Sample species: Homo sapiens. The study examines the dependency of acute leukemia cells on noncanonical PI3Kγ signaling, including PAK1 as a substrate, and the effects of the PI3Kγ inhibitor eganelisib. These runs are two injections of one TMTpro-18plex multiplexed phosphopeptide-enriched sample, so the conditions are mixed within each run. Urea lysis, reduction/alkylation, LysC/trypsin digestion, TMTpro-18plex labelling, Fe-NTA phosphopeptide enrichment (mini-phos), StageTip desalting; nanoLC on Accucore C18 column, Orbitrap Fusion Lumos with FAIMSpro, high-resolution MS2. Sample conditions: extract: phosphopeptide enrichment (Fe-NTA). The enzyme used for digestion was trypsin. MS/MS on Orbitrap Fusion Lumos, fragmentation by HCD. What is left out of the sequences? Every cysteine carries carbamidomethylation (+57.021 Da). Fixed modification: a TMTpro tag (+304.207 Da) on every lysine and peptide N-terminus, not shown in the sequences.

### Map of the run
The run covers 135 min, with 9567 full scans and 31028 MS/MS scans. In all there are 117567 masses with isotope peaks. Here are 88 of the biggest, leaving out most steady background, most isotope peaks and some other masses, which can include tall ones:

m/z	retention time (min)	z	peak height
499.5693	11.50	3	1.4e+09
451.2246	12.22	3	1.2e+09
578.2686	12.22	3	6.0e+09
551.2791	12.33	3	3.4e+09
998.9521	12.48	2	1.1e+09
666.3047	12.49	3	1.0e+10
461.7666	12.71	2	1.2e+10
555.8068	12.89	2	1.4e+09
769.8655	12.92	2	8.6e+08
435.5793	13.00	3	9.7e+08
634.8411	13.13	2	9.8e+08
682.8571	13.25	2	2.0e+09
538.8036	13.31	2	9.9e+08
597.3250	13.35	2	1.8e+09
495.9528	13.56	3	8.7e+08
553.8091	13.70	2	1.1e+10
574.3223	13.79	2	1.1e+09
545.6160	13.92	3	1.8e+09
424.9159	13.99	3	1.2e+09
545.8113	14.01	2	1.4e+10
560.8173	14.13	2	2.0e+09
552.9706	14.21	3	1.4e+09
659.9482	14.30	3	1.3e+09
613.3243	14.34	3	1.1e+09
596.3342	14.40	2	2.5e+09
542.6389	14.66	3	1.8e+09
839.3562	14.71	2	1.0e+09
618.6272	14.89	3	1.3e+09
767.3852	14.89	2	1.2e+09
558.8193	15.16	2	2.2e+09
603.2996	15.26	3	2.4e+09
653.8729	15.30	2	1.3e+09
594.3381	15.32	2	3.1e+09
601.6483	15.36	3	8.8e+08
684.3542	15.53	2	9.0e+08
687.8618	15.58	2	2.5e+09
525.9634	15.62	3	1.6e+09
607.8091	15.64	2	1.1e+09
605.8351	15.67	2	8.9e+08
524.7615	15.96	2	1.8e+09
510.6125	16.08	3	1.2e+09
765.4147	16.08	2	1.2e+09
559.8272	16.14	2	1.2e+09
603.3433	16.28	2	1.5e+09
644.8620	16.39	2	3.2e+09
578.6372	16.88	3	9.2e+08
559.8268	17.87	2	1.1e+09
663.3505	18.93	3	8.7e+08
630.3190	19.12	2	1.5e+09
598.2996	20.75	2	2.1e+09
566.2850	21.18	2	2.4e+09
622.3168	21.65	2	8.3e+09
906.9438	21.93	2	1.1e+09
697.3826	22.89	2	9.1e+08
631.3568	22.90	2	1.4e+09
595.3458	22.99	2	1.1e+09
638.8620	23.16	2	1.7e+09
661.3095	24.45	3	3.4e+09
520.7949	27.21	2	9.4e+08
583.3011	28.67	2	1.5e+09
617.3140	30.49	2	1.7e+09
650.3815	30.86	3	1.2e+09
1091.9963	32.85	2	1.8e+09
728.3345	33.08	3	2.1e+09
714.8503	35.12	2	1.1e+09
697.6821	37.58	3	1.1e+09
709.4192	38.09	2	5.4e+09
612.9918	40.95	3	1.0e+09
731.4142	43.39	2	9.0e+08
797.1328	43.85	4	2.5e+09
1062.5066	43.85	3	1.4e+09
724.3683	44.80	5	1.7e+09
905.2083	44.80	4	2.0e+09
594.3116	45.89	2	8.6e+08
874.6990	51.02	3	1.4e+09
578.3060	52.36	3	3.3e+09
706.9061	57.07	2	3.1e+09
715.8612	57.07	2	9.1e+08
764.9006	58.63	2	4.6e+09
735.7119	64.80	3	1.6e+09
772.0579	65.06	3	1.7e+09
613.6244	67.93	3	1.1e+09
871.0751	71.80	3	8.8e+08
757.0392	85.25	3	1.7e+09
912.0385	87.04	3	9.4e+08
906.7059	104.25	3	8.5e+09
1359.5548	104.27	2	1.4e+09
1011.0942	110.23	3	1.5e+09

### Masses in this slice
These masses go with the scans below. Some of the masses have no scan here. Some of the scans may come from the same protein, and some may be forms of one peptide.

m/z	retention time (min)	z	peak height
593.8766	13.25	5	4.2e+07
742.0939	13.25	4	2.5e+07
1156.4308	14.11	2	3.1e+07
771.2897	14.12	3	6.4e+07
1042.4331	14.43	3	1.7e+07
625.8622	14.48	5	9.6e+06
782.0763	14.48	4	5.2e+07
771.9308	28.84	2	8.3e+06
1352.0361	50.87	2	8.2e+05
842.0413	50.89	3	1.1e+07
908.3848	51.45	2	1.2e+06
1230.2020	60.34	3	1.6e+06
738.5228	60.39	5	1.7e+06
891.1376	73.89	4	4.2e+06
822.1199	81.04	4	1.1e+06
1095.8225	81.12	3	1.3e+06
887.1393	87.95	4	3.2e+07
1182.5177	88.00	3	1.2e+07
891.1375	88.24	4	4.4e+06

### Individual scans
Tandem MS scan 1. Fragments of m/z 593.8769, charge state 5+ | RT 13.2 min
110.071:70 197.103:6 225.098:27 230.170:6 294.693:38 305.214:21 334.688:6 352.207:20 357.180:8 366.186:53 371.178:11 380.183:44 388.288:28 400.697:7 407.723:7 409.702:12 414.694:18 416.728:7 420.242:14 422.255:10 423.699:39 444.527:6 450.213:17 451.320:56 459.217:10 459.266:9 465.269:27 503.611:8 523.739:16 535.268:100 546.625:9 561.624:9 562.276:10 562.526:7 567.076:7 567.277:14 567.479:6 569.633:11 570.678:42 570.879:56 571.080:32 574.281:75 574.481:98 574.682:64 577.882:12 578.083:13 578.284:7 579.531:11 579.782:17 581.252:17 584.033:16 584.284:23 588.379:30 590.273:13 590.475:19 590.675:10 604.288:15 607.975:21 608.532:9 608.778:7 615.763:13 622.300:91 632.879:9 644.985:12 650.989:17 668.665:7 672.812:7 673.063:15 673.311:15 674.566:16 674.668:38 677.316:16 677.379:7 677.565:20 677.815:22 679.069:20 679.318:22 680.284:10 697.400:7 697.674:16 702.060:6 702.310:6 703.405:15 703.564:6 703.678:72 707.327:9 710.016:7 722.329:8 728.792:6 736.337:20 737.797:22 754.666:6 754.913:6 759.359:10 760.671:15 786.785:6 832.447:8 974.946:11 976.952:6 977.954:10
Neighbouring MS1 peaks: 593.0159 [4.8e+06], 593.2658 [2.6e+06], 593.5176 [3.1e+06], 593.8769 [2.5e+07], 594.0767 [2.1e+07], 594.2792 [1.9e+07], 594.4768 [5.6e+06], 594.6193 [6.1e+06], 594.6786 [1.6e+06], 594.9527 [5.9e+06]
Candidate: DDSHSAEDS[+79.9663]EDEKEDHK
Confidence: 95%
Also possible: none in contention
Source protein: Nuclear ubiquitous casein and cyclin-dependent kinase substrate 1 (NUCKS1, Q9H1E3)
Fragment ions:
m/z 110.071: imm H
m/z 197.103: int. SH-CO
m/z 225.098: int. SH
m/z 294.693: y2 2+
m/z 305.214: tag ion
m/z 352.207: y3 2+
m/z 371.178: b4-H2O 2+
m/z 380.183: b4 2+
m/z 407.723: y4-H2O 2+
m/z 414.694: b5-H2O 2+
m/z 416.728: y4 2+
m/z 420.242: b1
m/z 422.255: y5 3+
m/z 423.699: b5 2+
m/z 450.213: b6-H2O 2+
m/z 451.320: y1
m/z 459.217: b6 2+
m/z 465.269: y6 3+
m/z 503.611: y7 3+
m/z 523.739: b7 2+
m/z 535.268: b2
m/z 546.625: y8 3+
m/z 574.281: prec-H3PO4 5+
m/z 574.481: prec-H3PO4 5+ M+1
m/z 574.682: prec-H3PO4 5+ M+2
m/z 581.252: b8 2+
m/z 588.379: y2
m/z 590.273: prec-H2O 5+
m/z 590.475: prec-NH3 5+
m/z 590.675: prec-NH3 5+ M+1
m/z 604.288: b3-H2O
m/z 615.763: b9-H3PO4 2+
m/z 622.300: b3
m/z 632.879: y5 2+
m/z 677.379: int. DEK
m/z 680.284: b10-H3PO4 2+
m/z 697.400: y6 2+
m/z 703.405: y3
m/z 707.327: y12 3+
m/z 736.337: y13 3+
m/z 737.797: b11-H3PO4 2+
m/z 754.913: y7 2+
m/z 759.359: b4
m/z 786.785: b11 2+
m/z 832.447: y4

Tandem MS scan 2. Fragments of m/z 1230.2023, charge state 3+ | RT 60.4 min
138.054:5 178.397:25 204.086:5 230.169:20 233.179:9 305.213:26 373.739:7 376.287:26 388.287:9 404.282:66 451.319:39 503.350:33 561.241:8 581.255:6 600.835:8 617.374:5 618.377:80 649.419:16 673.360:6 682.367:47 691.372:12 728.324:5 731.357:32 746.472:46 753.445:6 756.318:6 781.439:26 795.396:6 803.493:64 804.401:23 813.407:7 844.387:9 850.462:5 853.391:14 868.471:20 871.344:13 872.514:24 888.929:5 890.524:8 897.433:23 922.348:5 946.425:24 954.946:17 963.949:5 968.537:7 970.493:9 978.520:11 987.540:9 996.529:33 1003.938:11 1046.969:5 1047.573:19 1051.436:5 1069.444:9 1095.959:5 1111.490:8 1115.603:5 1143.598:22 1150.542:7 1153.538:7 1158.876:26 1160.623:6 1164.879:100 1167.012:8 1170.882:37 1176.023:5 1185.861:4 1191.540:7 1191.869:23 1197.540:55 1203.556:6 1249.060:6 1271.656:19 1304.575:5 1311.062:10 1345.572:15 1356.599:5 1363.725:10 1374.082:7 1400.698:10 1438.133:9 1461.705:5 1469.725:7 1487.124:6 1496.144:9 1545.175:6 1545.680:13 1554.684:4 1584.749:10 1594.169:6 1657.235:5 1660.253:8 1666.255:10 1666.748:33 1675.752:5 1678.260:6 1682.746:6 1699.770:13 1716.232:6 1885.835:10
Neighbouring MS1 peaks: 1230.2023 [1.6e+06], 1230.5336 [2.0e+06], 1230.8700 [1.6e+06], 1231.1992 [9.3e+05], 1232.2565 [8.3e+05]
Candidate: VVDYSQFQES[+79.9663]DDADEDYGRDS[+79.9663]GPPTK
Confidence: 99%
Also possible: none in contention
Source protein: Nuclear ubiquitous casein and cyclin-dependent kinase substrate 1 (NUCKS1, Q9H1E3)
Fragment ions:
m/z 305.213: tag ion
m/z 373.739: y4 2+
m/z 376.287: a1
m/z 404.282: b1
m/z 451.319: y1
m/z 503.350: b2
m/z 600.835: y9-H3PO4 2+
m/z 618.377: b3
m/z 649.419: y3
m/z 682.367: y10-H3PO4 2+
m/z 731.357: y10 2+
m/z 746.472: y4
m/z 753.445: a4
m/z 781.439: b4
m/z 803.493: y5
m/z 804.401: y12-H3PO4 2+
m/z 844.387: y12-H2O 2+
m/z 850.462: b5-H2O
m/z 853.391: y12 2+
m/z 868.471: b5
m/z 872.514: y6-H3PO4
m/z 897.433: y14-H3PO4 2+
m/z 946.425: y14 2+
m/z 954.946: y15-H3PO4 2+
m/z 968.537: a6
m/z 970.493: y6
m/z 978.520: b6-H2O
m/z 987.540: y7-H3PO4
m/z 996.529: b6
m/z 1003.938: y15 2+
m/z 1095.959: y17-H3PO4 2+
m/z 1115.603: a7
m/z 1143.598: b7
m/z 1197.540: prec-H3PO4 3+
m/z 1271.656: b8
m/z 1311.062: b20-H3PO4 2+
m/z 1363.725: y10-H3PO4
m/z 1400.698: b9
m/z 1461.705: y10
m/z 1469.725: b10-H3PO4
m/z 1487.124: y23-H3PO4 2+
m/z 1584.749: b11-H3PO4
m/z 1594.169: y25-H3PO4 2+
m/z 1699.770: b12-H3PO4
m/z 1885.835: b14-H3PO4

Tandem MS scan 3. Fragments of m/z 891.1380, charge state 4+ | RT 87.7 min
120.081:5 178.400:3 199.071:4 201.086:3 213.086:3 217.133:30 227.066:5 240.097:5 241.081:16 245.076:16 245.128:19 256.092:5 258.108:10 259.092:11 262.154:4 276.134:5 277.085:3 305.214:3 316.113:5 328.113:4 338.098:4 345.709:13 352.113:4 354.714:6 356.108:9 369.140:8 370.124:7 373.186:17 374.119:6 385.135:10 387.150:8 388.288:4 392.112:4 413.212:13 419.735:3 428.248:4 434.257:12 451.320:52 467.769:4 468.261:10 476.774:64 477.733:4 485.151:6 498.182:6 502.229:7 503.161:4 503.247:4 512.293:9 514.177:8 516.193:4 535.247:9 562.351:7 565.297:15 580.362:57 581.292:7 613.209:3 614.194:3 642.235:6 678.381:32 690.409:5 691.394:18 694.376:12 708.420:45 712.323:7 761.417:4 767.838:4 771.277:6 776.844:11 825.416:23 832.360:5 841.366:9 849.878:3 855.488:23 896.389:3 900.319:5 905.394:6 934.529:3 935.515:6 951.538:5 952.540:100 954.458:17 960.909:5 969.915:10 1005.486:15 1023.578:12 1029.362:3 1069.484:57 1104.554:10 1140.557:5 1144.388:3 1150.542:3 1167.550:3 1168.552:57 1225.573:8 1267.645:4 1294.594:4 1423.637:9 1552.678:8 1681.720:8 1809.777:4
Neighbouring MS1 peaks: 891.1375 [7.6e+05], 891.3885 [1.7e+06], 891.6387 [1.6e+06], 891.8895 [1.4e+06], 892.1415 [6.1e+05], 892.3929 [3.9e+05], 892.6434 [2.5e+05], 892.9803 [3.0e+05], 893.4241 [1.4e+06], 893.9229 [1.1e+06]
Candidate: EMLM[+15.9949]EDVGS[+79.9663]EEEQEEEDEAPFQEK
Confidence: 85%
Also possible: EM[+15.9949]LMEDVGS[+79.9663]EEEQEEEDEAPFQEK [10%]
Source protein: Nuclear ubiquitous casein and cyclin-dependent kinase substrate 1 (NUCKS1, Q9H1E3)
Fragment ions, taking the likeliest candidate:
m/z 120.081: imm F
m/z 201.086: int. EA
m/z 217.133: int. PF-CO
m/z 227.066: int. ED-H2O
m/z 240.097: int. EQ-H2O
m/z 241.081: int. EE-H2O
m/z 245.076: int. ED
m/z 245.128: int. PF
m/z 258.108: int. EQ
m/z 259.092: int. EE
m/z 276.134: int. FQ
m/z 277.085: int. M[+15.9949]E
m/z 305.214: tag ion
m/z 316.113: int. DEA
m/z 345.709: y3-H2O 2+
m/z 354.714: y3 2+
m/z 356.108: int. EED-H2O
m/z 369.140: int. EEQ-H2O
m/z 373.186: int. PFQ
m/z 374.119: int. EED
m/z 387.150: int. EEQ
m/z 392.112: int. M[+15.9949]ED
m/z 419.735: y4-NH3 2+
m/z 428.248: y4 2+
m/z 434.257: b1
m/z 451.320: y1
m/z 467.769: y5-H2O 2+
m/z 468.261: y5-NH3 2+
m/z 476.774: y5 2+
m/z 502.229: int. PFQE
m/z 503.161: int. EEED
m/z 512.293: y6 2+
m/z 516.193: int. EEEQ
m/z 562.351: y2-H2O
m/z 565.297: b2
m/z 580.362: y2
m/z 678.381: b3
m/z 690.409: y3-H2O
m/z 691.394: y3-NH3
m/z 708.420: y3
m/z 761.417: b4-CH4SO
m/z 825.416: b4
m/z 855.488: y4
m/z 934.529: y5-H2O
m/z 935.515: y5-NH3
m/z 952.540: y5
m/z 954.458: b5
m/z 1005.486: b6-CH4SO
m/z 1023.578: y6
m/z 1069.484: b6
m/z 1104.554: b7-CH4SO
m/z 1140.557: a7
m/z 1150.542: b7-H2O
m/z 1168.552: b7
m/z 1225.573: b8
m/z 1267.645: y8
m/z 1294.594: b9-H3PO4
m/z 1423.637: b10-H3PO4
m/z 1552.678: b11-H3PO4
m/z 1681.720: b12-H3PO4
m/z 1809.777: b13-H3PO4

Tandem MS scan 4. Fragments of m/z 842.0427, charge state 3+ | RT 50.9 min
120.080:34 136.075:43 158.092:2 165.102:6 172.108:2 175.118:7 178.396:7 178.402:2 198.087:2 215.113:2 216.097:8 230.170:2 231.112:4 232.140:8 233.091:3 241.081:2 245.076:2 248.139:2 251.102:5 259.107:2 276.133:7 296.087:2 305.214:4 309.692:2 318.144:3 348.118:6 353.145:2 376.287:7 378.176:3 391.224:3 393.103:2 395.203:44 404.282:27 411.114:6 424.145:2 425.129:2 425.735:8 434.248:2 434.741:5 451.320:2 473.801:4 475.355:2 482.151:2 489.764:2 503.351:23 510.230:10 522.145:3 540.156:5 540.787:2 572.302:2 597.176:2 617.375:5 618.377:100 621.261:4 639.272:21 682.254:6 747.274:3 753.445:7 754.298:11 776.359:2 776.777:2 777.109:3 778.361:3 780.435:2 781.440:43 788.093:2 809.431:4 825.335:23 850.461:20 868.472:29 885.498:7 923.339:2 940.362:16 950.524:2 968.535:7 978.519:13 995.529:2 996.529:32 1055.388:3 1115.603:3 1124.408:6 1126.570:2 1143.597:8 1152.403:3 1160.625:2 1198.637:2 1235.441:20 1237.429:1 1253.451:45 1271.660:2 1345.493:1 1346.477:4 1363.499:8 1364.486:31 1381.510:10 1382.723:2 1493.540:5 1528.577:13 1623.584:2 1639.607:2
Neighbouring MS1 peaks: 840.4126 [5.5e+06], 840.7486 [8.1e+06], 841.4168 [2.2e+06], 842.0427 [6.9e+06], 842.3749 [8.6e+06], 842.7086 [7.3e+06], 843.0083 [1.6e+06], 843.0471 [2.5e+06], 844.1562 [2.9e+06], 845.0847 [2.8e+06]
Compared with scan 2, this peptide measures about 1164.48 Da lighter. The peaks in common include that scan's b1, b2, b3, b4, b5, b6, b7 and b8.
Candidate: VVDYSQFQES[-18.0106]DDADEDYGR
Confidence: 90%
Also possible: none in contention
Source protein: Nuclear ubiquitous casein and cyclin-dependent kinase substrate 1 (NUCKS1, Q9H1E3)
Fragment ions:
m/z 120.080: imm F
m/z 136.075: imm Y
m/z 158.092: y1-NH3
m/z 175.118: y1
m/z 198.087: int. SQ-H2O
m/z 215.113: y2-NH3
m/z 216.097: int. SQ
m/z 232.140: y2
m/z 233.091: int. YS-H2O
m/z 245.076: int. DE
m/z 248.139: int. QF-CO
m/z 251.102: int. YS
m/z 276.133: int. QF
m/z 305.214: tag ion
m/z 376.287: a1
m/z 378.176: y3-NH3
m/z 395.203: y3
m/z 404.282: b1
m/z 475.355: a2
m/z 503.351: b2
m/z 510.230: y4
m/z 618.377: b3
m/z 621.261: y5-H2O
m/z 639.272: y5
m/z 682.254: y12-H2O 2+
m/z 753.445: a4
m/z 754.298: y6
m/z 781.440: b4
m/z 825.335: y7
m/z 850.461: b5-H2O
m/z 868.472: b5
m/z 923.339: y8-NH3
m/z 940.362: y8
m/z 968.535: a6
m/z 978.519: b6-H2O
m/z 996.529: b6
m/z 1055.388: y9
m/z 1115.603: a7
m/z 1124.408: y10
m/z 1126.570: b7-NH3
m/z 1143.597: b7
m/z 1235.441: y11-H2O
m/z 1253.451: y11
m/z 1271.660: b8
m/z 1363.499: y12-H2O
m/z 1364.486: y12-NH3
m/z 1381.510: y12
m/z 1528.577: y13
m/z 1639.607: y14-NH3

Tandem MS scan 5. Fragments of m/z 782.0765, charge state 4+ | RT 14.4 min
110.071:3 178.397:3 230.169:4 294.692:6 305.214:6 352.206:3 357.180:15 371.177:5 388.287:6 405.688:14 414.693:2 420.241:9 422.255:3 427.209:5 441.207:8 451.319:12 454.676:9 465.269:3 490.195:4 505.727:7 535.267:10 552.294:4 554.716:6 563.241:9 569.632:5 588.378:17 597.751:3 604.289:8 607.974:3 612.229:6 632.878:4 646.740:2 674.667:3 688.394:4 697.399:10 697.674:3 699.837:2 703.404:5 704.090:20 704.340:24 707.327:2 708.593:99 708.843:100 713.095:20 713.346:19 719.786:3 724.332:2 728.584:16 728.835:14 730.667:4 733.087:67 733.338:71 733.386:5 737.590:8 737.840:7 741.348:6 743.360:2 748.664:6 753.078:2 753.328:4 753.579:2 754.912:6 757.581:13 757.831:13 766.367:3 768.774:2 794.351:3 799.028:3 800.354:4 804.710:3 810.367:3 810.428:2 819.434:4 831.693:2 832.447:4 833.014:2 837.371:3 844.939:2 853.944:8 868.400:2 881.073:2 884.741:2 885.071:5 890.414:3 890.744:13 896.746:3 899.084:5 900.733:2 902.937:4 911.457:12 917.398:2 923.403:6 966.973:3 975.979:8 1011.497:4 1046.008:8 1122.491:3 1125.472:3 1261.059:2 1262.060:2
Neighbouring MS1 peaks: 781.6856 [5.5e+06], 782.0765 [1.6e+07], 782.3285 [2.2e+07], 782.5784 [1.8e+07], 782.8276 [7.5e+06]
Relative to scan 1, the neutral mass is about 159.93 Da heavier. Shared peaks include scan 1's y3 2+, y4, y5 2+, y5 3+, y6 2+, y6 3+, y7 2+ and y12 3+.
Candidate: DDS[+79.9663]HS[+79.9663]AEDS[+79.9663]EDEKEDHK
Confidence: 99%
Also possible: none in contention
Source protein: Nuclear ubiquitous casein and cyclin-dependent kinase substrate 1 (NUCKS1, Q9H1E3)
Fragment ions:
m/z 110.071: imm H
m/z 294.692: y2 2+
m/z 305.214: tag ion
m/z 352.206: y3 2+
m/z 371.177: b4-H3PO4 2+
m/z 420.241: b1
m/z 422.255: y5 3+
m/z 451.319: y1
m/z 454.676: b5-H3PO4 2+
m/z 465.269: y6 3+
m/z 490.195: b6-H3PO4 2+
m/z 535.267: b2
m/z 554.716: b7-H3PO4 2+
m/z 588.378: y2
m/z 604.289: b3-H3PO4
m/z 612.229: b8-H3PO4 2+
m/z 632.878: y5 2+
m/z 688.394: y6-H2O 2+
m/z 697.399: y6 2+
m/z 703.404: y3
m/z 707.327: y12 3+
m/z 741.348: b4-H3PO4
m/z 754.912: y7 2+
m/z 757.581: prec-H3PO4 4+
m/z 757.831: prec-H3PO4 4+ M+1
m/z 810.428: y8-H2O 2+
m/z 819.434: y8 2+
m/z 832.447: y4
m/z 853.944: y9-H3PO4 2+
m/z 902.937: y9 2+
m/z 911.457: y10-H3PO4 2+
m/z 975.979: y11-H3PO4 2+
m/z 1011.497: y12-H3PO4 2+

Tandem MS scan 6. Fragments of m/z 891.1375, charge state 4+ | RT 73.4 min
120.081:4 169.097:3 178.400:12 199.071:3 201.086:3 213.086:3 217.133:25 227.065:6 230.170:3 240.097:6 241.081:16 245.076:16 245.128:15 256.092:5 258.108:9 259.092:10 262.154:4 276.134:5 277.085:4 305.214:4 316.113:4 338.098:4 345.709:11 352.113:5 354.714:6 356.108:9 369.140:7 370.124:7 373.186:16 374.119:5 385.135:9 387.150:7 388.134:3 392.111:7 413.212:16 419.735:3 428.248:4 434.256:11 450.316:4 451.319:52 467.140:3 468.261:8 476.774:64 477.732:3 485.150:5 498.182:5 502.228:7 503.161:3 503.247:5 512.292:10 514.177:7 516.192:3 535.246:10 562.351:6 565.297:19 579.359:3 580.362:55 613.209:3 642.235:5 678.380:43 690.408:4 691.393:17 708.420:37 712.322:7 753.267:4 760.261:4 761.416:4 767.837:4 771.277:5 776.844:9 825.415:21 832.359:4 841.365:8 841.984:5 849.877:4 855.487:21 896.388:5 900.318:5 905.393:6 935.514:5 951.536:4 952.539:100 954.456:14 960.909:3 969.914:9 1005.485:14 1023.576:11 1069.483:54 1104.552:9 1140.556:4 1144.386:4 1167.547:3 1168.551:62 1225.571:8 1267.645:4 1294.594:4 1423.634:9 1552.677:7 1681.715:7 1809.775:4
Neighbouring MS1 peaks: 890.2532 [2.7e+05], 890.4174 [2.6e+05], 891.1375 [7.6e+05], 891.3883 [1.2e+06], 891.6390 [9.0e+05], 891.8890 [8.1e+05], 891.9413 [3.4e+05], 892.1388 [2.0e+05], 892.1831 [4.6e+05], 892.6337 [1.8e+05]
Same precursor as scan 3, but 14 min earlier. The peaks in common include that scan's y3 2+, y4, y4 2+, y5, y5 2+, y6, y6 2+ and y8.
Candidate: EMLM[+15.9949]EDVGS[+79.9663]EEEQEEEDEAPFQEK
Confidence: 99%
Also possible: none in contention
Source protein: Nuclear ubiquitous casein and cyclin-dependent kinase substrate 1 (NUCKS1, Q9H1E3)
Fragment ions:
m/z 120.081: imm F
m/z 169.097: int. AP
m/z 201.086: int. EA
m/z 217.133: int. PF-CO
m/z 227.065: int. ED-H2O
m/z 240.097: int. EQ-H2O
m/z 241.081: int. EE-H2O
m/z 245.076: int. ED
m/z 245.128: int. PF
m/z 258.108: int. EQ
m/z 259.092: int. EE
m/z 276.134: int. FQ
m/z 277.085: int. M[+15.9949]E
m/z 305.214: tag ion
m/z 316.113: int. DEA
m/z 345.709: y3-H2O 2+
m/z 354.714: y3 2+
m/z 356.108: int. EED-H2O
m/z 369.140: int. EEQ-H2O
m/z 370.124: int. EEE-H2O
m/z 373.186: int. PFQ
m/z 374.119: int. EED
m/z 387.150: int. EEQ
m/z 388.134: int. EEE
m/z 392.111: int. M[+15.9949]ED
m/z 419.735: y4-NH3 2+
m/z 428.248: y4 2+
m/z 434.256: b1
m/z 451.319: y1
m/z 468.261: y5-NH3 2+
m/z 476.774: y5 2+
m/z 502.228: int. PFQE
m/z 503.161: int. EEED
m/z 512.292: y6 2+
m/z 516.192: int. EEEQ
m/z 562.351: y2-H2O
m/z 565.297: b2
m/z 580.362: y2
m/z 678.380: b3
m/z 690.408: y3-H2O
m/z 691.393: y3-NH3
m/z 708.420: y3
m/z 761.416: b4-CH4SO
m/z 825.415: b4
m/z 855.487: y4
m/z 935.514: y5-NH3
m/z 952.539: y5
m/z 954.456: b5
m/z 1005.485: b6-CH4SO
m/z 1023.576: y6
m/z 1069.483: b6
m/z 1104.552: b7-CH4SO
m/z 1140.556: a7
m/z 1168.551: b7
m/z 1225.571: b8
m/z 1267.645: y8
m/z 1294.594: b9-H3PO4
m/z 1423.634: b10-H3PO4
m/z 1552.677: b11-H3PO4
m/z 1681.715: b12-H3PO4
m/z 1809.775: b13-H3PO4

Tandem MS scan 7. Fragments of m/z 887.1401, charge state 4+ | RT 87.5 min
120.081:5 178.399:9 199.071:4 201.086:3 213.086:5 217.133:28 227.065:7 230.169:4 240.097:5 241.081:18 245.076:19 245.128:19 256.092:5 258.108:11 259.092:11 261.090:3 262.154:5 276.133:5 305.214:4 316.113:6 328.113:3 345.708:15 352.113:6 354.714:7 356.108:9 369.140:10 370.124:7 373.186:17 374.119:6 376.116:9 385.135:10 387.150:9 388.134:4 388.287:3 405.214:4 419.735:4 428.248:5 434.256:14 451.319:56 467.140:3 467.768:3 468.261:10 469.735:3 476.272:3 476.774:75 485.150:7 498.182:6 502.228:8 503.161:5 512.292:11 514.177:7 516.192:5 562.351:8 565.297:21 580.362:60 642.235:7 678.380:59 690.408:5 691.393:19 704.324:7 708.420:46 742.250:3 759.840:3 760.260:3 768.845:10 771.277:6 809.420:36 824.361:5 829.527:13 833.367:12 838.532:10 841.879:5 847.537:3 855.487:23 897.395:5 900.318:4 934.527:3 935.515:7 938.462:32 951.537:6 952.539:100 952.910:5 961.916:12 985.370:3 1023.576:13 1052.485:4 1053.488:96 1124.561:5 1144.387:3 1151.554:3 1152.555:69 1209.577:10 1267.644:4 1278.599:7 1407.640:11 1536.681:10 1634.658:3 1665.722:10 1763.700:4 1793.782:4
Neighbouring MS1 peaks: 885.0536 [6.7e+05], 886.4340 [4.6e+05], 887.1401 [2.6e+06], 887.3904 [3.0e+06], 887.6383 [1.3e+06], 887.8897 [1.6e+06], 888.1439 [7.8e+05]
Against scan 6, the neutral mass is about 15.99 Da lighter. Shared peaks include that scan's y3 2+, y4, y4 2+, y5, y5 2+, y6, y6 2+ and y8. Shifted by that mass: that scan's b4 to 809.420, b5 to 938.462, b6 to 1053.488, b7 to 1152.555, b8 to 1209.577.
Candidate: EMLMEDVGS[+79.9663]EEEQEEEDEAPFQEK
Confidence: 99%
Also possible: none in contention
Source protein: Nuclear ubiquitous casein and cyclin-dependent kinase substrate 1 (NUCKS1, Q9H1E3)
Fragment ions:
m/z 120.081: imm F
m/z 201.086: int. EA
m/z 217.133: int. PF-CO
m/z 227.065: int. ED-H2O
m/z 240.097: int. EQ-H2O
m/z 241.081: int. EE-H2O
m/z 245.076: int. ED
m/z 245.128: int. PF
m/z 258.108: int. EQ
m/z 259.092: int. EE
m/z 261.090: int. ME
m/z 276.133: int. FQ
m/z 305.214: tag ion
m/z 316.113: int. DEA
m/z 345.708: y3-H2O 2+
m/z 354.714: y3 2+
m/z 356.108: int. EED-H2O
m/z 369.140: int. EEQ-H2O
m/z 370.124: int. EEE-H2O
m/z 373.186: int. PFQ
m/z 374.119: int. EED
m/z 376.116: int. MED
m/z 387.150: int. EEQ
m/z 388.134: int. EEE
m/z 419.735: y4-NH3 2+
m/z 428.248: y4 2+
m/z 434.256: b1
m/z 451.319: y1
m/z 467.768: y5-H2O 2+
m/z 468.261: y5-NH3 2+
m/z 476.774: y5 2+
m/z 502.228: int. PFQE
m/z 503.161: int. EEED
m/z 512.292: y6 2+
m/z 516.192: int. EEEQ
m/z 562.351: y2-H2O
m/z 565.297: b2
m/z 580.362: y2
m/z 678.380: b3
m/z 690.408: y3-H2O
m/z 691.393: y3-NH3
m/z 708.420: y3
m/z 809.420: b4
m/z 855.487: y4
m/z 934.527: y5-H2O
m/z 935.515: y5-NH3
m/z 938.462: b5
m/z 952.539: y5
m/z 1023.576: y6
m/z 1053.488: b6
m/z 1124.561: a7
m/z 1152.555: b7
m/z 1209.577: b8
m/z 1267.644: y8
m/z 1278.599: b9-H3PO4
m/z 1407.640: b10-H3PO4
m/z 1536.681: b11-H3PO4
m/z 1634.658: b11
m/z 1665.722: b12-H3PO4
m/z 1763.700: b12
m/z 1793.782: b13-H3PO4

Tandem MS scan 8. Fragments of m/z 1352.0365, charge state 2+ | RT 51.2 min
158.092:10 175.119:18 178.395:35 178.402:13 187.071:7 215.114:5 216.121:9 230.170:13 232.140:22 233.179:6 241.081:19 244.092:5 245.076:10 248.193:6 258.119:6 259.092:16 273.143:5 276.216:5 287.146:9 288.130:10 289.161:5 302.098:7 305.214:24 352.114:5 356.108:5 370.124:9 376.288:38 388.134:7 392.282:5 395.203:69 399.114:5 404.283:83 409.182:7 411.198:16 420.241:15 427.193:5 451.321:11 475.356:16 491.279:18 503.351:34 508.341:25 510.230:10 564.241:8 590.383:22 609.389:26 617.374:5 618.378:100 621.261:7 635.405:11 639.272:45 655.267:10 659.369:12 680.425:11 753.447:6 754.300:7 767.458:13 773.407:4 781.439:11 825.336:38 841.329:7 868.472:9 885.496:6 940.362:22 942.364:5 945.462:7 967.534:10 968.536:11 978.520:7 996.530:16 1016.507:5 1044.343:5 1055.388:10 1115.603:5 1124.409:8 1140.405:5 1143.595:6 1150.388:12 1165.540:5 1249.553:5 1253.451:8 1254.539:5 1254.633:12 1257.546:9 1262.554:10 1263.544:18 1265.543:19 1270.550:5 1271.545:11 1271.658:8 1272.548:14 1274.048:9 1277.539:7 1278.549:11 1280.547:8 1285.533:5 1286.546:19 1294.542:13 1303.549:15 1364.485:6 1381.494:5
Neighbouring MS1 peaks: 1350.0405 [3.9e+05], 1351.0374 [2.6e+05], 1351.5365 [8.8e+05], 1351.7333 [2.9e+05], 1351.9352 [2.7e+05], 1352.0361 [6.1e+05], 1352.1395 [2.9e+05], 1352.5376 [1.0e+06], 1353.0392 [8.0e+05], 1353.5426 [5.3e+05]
Candidate: VVDYS[+79.9663]QFQES[+79.9663]DDADEDYGR with an M+1 precursor
Confidence: 99%
Also possible: none in contention
Source protein: Nuclear ubiquitous casein and cyclin-dependent kinase substrate 1 (NUCKS1, Q9H1E3)
Fragment ions:
m/z 158.092: y1-NH3
m/z 175.119: y1
m/z 187.071: int. DA
m/z 215.114: y2-NH3
m/z 232.140: y2
m/z 245.076: int. DE
m/z 302.098: int. DDA
m/z 305.214: tag ion
m/z 376.288: a1
m/z 395.203: y3
m/z 404.283: b1
m/z 475.356: a2
m/z 503.351: b2
m/z 510.230: y4
m/z 590.383: a3
m/z 618.378: b3
m/z 621.261: y5-H2O
m/z 639.272: y5
m/z 753.447: a4
m/z 754.300: y6
m/z 781.439: b4
m/z 825.336: y7
m/z 940.362: y8
m/z 978.520: b6-H3PO4
m/z 1055.388: y9
m/z 1124.409: y10-H3PO4
m/z 1253.451: y11-H3PO4

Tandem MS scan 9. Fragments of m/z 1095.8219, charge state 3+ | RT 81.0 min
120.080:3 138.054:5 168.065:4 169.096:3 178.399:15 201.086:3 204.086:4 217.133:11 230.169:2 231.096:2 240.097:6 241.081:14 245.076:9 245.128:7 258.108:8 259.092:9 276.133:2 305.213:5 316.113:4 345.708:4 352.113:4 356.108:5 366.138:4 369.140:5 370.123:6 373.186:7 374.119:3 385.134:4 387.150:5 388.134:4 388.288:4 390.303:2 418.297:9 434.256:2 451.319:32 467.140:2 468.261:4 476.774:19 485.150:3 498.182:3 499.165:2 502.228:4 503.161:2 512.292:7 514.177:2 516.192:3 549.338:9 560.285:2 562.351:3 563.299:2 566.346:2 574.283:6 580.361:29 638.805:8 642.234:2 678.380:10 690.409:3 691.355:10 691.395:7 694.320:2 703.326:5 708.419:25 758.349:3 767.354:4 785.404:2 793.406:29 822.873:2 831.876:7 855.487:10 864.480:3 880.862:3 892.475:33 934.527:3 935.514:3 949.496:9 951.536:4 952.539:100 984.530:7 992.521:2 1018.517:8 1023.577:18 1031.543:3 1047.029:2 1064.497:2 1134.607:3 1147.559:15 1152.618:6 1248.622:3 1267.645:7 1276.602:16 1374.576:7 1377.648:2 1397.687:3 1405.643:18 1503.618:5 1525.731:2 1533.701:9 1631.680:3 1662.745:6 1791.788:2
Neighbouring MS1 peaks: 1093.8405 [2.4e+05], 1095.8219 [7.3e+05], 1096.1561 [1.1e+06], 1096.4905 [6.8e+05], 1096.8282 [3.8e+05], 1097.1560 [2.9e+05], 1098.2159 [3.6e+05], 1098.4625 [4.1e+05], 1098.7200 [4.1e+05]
Compared with scan 7, the neutral mass is about 260.09 Da lighter. Recurring here: that scan's y2, y3, y4, y5, y5 2+, y6, y6 2+ and y8. Shifted by that mass: that scan's b3 to 418.297 (b1 here), b4 to 549.338 (b2 here), b5 to 678.380 (b3 here), b6 to 793.406 (b4 here), b7 to 892.475 (b5 here).
Candidate: LMEDVGS[+79.9663]EEEQEEEDEAPFQEK
Confidence: 99%
Also possible: none in contention
Source protein: Nuclear ubiquitous casein and cyclin-dependent kinase substrate 1 (NUCKS1, Q9H1E3)
Fragment ions:
m/z 120.080: imm F
m/z 169.096: int. AP
m/z 201.086: int. EA
m/z 217.133: int. PF-CO
m/z 231.096: int. EE-CO
m/z 240.097: int. EQ-H2O
m/z 241.081: int. EE-H2O
m/z 245.076: int. ED
m/z 245.128: int. PF
m/z 258.108: int. EQ
m/z 259.092: int. EE
m/z 276.133: int. FQ
m/z 305.213: tag ion
m/z 316.113: int. DEA
m/z 345.708: y3-H2O 2+
m/z 356.108: int. EED-H2O
m/z 369.140: int. EEQ-H2O
m/z 370.123: int. EEE-H2O
m/z 373.186: int. PFQ
m/z 374.119: int. EED
m/z 387.150: int. EEQ
m/z 388.134: int. EEE
m/z 390.303: a1
m/z 418.297: b1
m/z 451.319: y1
m/z 468.261: y5-NH3 2+
m/z 476.774: y5 2+
m/z 502.228: int. PFQE
m/z 503.161: int. EEED
m/z 512.292: y6 2+
m/z 516.192: int. EEEQ
m/z 549.338: b2
m/z 562.351: y2-H2O
m/z 580.361: y2
m/z 678.380: b3
m/z 690.409: y3-H2O
m/z 691.395: y3-NH3
m/z 708.419: y3
m/z 793.406: b4
m/z 855.487: y4
m/z 864.480: a5
m/z 892.475: b5
m/z 934.527: y5-H2O
m/z 935.514: y5-NH3
m/z 949.496: b6
m/z 952.539: y5
m/z 1018.517: b7-H3PO4
m/z 1023.577: y6
m/z 1134.607: y7-H2O
m/z 1147.559: b8-H3PO4
m/z 1152.618: y7
m/z 1267.645: y8
m/z 1276.602: b9-H3PO4
m/z 1374.576: b9
m/z 1405.643: b10-H3PO4
m/z 1503.618: b10
m/z 1525.731: y10
m/z 1533.701: b11-H3PO4
m/z 1631.680: b11
m/z 1662.745: b12-H3PO4
m/z 1791.788: b13-H3PO4

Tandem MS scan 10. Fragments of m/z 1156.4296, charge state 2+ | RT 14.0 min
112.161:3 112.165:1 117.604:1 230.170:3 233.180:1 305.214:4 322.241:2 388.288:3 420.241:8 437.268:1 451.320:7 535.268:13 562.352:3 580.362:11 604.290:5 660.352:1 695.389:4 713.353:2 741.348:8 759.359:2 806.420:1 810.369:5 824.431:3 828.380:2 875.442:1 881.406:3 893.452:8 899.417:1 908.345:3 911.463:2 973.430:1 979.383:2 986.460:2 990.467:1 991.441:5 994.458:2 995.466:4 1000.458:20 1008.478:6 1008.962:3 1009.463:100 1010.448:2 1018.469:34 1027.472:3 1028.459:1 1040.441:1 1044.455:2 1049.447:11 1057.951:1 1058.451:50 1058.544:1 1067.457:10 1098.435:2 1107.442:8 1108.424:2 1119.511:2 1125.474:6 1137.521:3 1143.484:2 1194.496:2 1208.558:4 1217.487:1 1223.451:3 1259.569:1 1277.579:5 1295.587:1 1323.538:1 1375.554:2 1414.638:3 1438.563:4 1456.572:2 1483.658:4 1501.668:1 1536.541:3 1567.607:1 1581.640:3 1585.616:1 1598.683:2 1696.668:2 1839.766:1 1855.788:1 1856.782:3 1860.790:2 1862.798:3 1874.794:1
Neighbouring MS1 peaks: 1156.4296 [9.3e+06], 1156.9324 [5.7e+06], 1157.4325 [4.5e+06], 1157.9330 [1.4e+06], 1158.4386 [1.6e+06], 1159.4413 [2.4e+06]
Relative to scan 1, the neutral mass is about 653.50 Da lighter. Recurring here: that scan's b1, b2 and y1.
Candidate: DDS[+79.9663]HS[+79.9663]AEDS[+79.9663]EDEK
Confidence: 98%
Also possible: none in contention
Source protein: Nuclear ubiquitous casein and cyclin-dependent kinase substrate 1 (NUCKS1, Q9H1E3)
Fragment ions:
m/z 305.214: tag ion
m/z 420.241: b1
m/z 451.320: y1
m/z 535.268: b2
m/z 562.352: y2-H2O
m/z 580.362: y2
m/z 604.290: b3-H3PO4
m/z 695.389: y3
m/z 741.348: b4-H3PO4
m/z 806.420: y4-H2O
m/z 824.431: y4
m/z 893.452: y5-H3PO4
m/z 908.345: b5-H3PO4
m/z 979.383: b6-H3PO4
m/z 1008.478: y6-H3PO4
m/z 1107.442: prec-H3PO4 2+
m/z 1108.424: b7-H3PO4
m/z 1137.521: y7-H3PO4
m/z 1208.558: y8-H3PO4
m/z 1217.487: y7-H2O
m/z 1223.451: b8-H3PO4
m/z 1375.554: y9-H3PO4

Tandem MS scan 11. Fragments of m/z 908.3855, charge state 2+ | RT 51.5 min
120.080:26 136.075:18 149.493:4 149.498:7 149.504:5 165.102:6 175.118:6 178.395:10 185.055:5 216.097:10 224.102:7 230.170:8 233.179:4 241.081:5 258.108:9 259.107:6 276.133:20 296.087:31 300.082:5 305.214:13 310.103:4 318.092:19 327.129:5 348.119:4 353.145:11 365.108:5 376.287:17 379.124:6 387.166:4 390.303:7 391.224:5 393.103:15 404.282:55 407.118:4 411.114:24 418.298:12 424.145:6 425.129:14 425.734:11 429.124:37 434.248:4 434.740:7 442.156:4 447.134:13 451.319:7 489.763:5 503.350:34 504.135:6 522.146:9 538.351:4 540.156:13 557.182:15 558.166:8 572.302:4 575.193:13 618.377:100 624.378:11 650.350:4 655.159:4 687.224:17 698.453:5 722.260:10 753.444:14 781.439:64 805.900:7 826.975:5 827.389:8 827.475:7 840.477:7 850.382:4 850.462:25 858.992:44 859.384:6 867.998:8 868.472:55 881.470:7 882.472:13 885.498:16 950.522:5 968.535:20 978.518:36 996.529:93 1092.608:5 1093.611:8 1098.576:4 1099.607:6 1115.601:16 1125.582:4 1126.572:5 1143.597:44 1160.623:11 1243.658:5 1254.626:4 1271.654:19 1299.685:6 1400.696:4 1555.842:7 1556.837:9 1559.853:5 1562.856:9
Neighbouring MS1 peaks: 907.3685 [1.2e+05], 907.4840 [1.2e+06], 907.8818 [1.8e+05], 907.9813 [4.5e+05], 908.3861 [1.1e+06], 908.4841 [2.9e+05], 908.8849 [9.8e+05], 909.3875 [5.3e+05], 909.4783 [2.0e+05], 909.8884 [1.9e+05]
Against scan 2, the neutral mass is about 1872.83 Da lighter. Shared peaks include that scan's b2, b3, b4, b5, b6, b7, b8 and b9.
Candidate: VVDYSQFQES[+79.9663]DD
Confidence: 99%
Also possible: none in contention
Source protein: Nuclear ubiquitous casein and cyclin-dependent kinase substrate 1 (NUCKS1, Q9H1E3)
Fragment ions:
m/z 120.080: imm F
m/z 136.075: imm Y
m/z 216.097: int. SQ
m/z 258.108: int. QE
m/z 276.133: int. QF
m/z 305.214: tag ion
m/z 318.092: y3-H3PO4
m/z 376.287: a1
m/z 404.282: b1
m/z 447.134: y4-H3PO4
m/z 503.350: b2
m/z 575.193: y5-H3PO4
m/z 618.377: b3
m/z 655.159: y5-H2O
m/z 722.260: y6-H3PO4
m/z 753.444: a4
m/z 781.439: b4
m/z 840.477: a5
m/z 850.462: b5-H2O
m/z 868.472: b5
m/z 968.535: a6
m/z 978.518: b6-H2O
m/z 996.529: b6
m/z 1115.601: a7
m/z 1125.582: b7-H2O
m/z 1126.572: b7-NH3
m/z 1143.597: b7
m/z 1243.658: a8
m/z 1254.626: b8-NH3
m/z 1271.654: b8
m/z 1400.696: b9

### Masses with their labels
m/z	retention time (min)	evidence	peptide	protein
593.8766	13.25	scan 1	DDSHSAEDS[+79.9663]EDEKEDHK	NUCKS1
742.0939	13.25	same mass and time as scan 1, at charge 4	DDSHSAEDS[+79.9663]EDEKEDHK	NUCKS1
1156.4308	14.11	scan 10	DDS[+79.9663]HS[+79.9663]AEDS[+79.9663]EDEK	NUCKS1
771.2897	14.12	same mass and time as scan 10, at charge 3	DDS[+79.9663]HS[+79.9663]AEDS[+79.9663]EDEK	NUCKS1
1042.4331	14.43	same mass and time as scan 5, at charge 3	DDS[+79.9663]HS[+79.9663]AEDS[+79.9663]EDEKEDHK	NUCKS1
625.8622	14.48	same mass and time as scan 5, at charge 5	DDS[+79.9663]HS[+79.9663]AEDS[+79.9663]EDEKEDHK	NUCKS1
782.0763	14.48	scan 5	DDS[+79.9663]HS[+79.9663]AEDS[+79.9663]EDEKEDHK	NUCKS1
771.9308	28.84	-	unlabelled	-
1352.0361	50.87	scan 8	VVDYS[+79.9663]QFQES[+79.9663]DDADEDYGR with an M+1 precursor	NUCKS1
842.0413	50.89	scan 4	VVDYSQFQES[-18.0106]DDADEDYGR	NUCKS1
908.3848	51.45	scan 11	VVDYSQFQES[+79.9663]DD	NUCKS1
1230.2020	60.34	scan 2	VVDYSQFQES[+79.9663]DDADEDYGRDS[+79.9663]GPPTK	NUCKS1
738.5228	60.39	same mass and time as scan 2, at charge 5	VVDYSQFQES[+79.9663]DDADEDYGRDS[+79.9663]GPPTK	NUCKS1
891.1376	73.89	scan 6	EMLM[+15.9949]EDVGS[+79.9663]EEEQEEEDEAPFQEK	NUCKS1
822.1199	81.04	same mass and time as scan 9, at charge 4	LMEDVGS[+79.9663]EEEQEEEDEAPFQEK	NUCKS1
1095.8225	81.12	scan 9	LMEDVGS[+79.9663]EEEQEEEDEAPFQEK	NUCKS1
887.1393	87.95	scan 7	EMLMEDVGS[+79.9663]EEEQEEEDEAPFQEK	NUCKS1
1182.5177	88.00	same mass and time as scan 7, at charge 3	EMLMEDVGS[+79.9663]EEEQEEEDEAPFQEK	NUCKS1
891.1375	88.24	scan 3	EMLM[+15.9949]EDVGS[+79.9663]EEEQEEEDEAPFQEK (site uncertain)	NUCKS1

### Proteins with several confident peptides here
- Scans 1, 2, 3, 4, 5, 6, 7, 8, 9, 10 and 11: 7 peptides of Nuclear ubiquitous casein and cyclin-dependent kinase substrate 1 (NUCKS1, Q9H1E3). These scans cover residues 10-35, 71-87 and 105-128 of its 243 residues.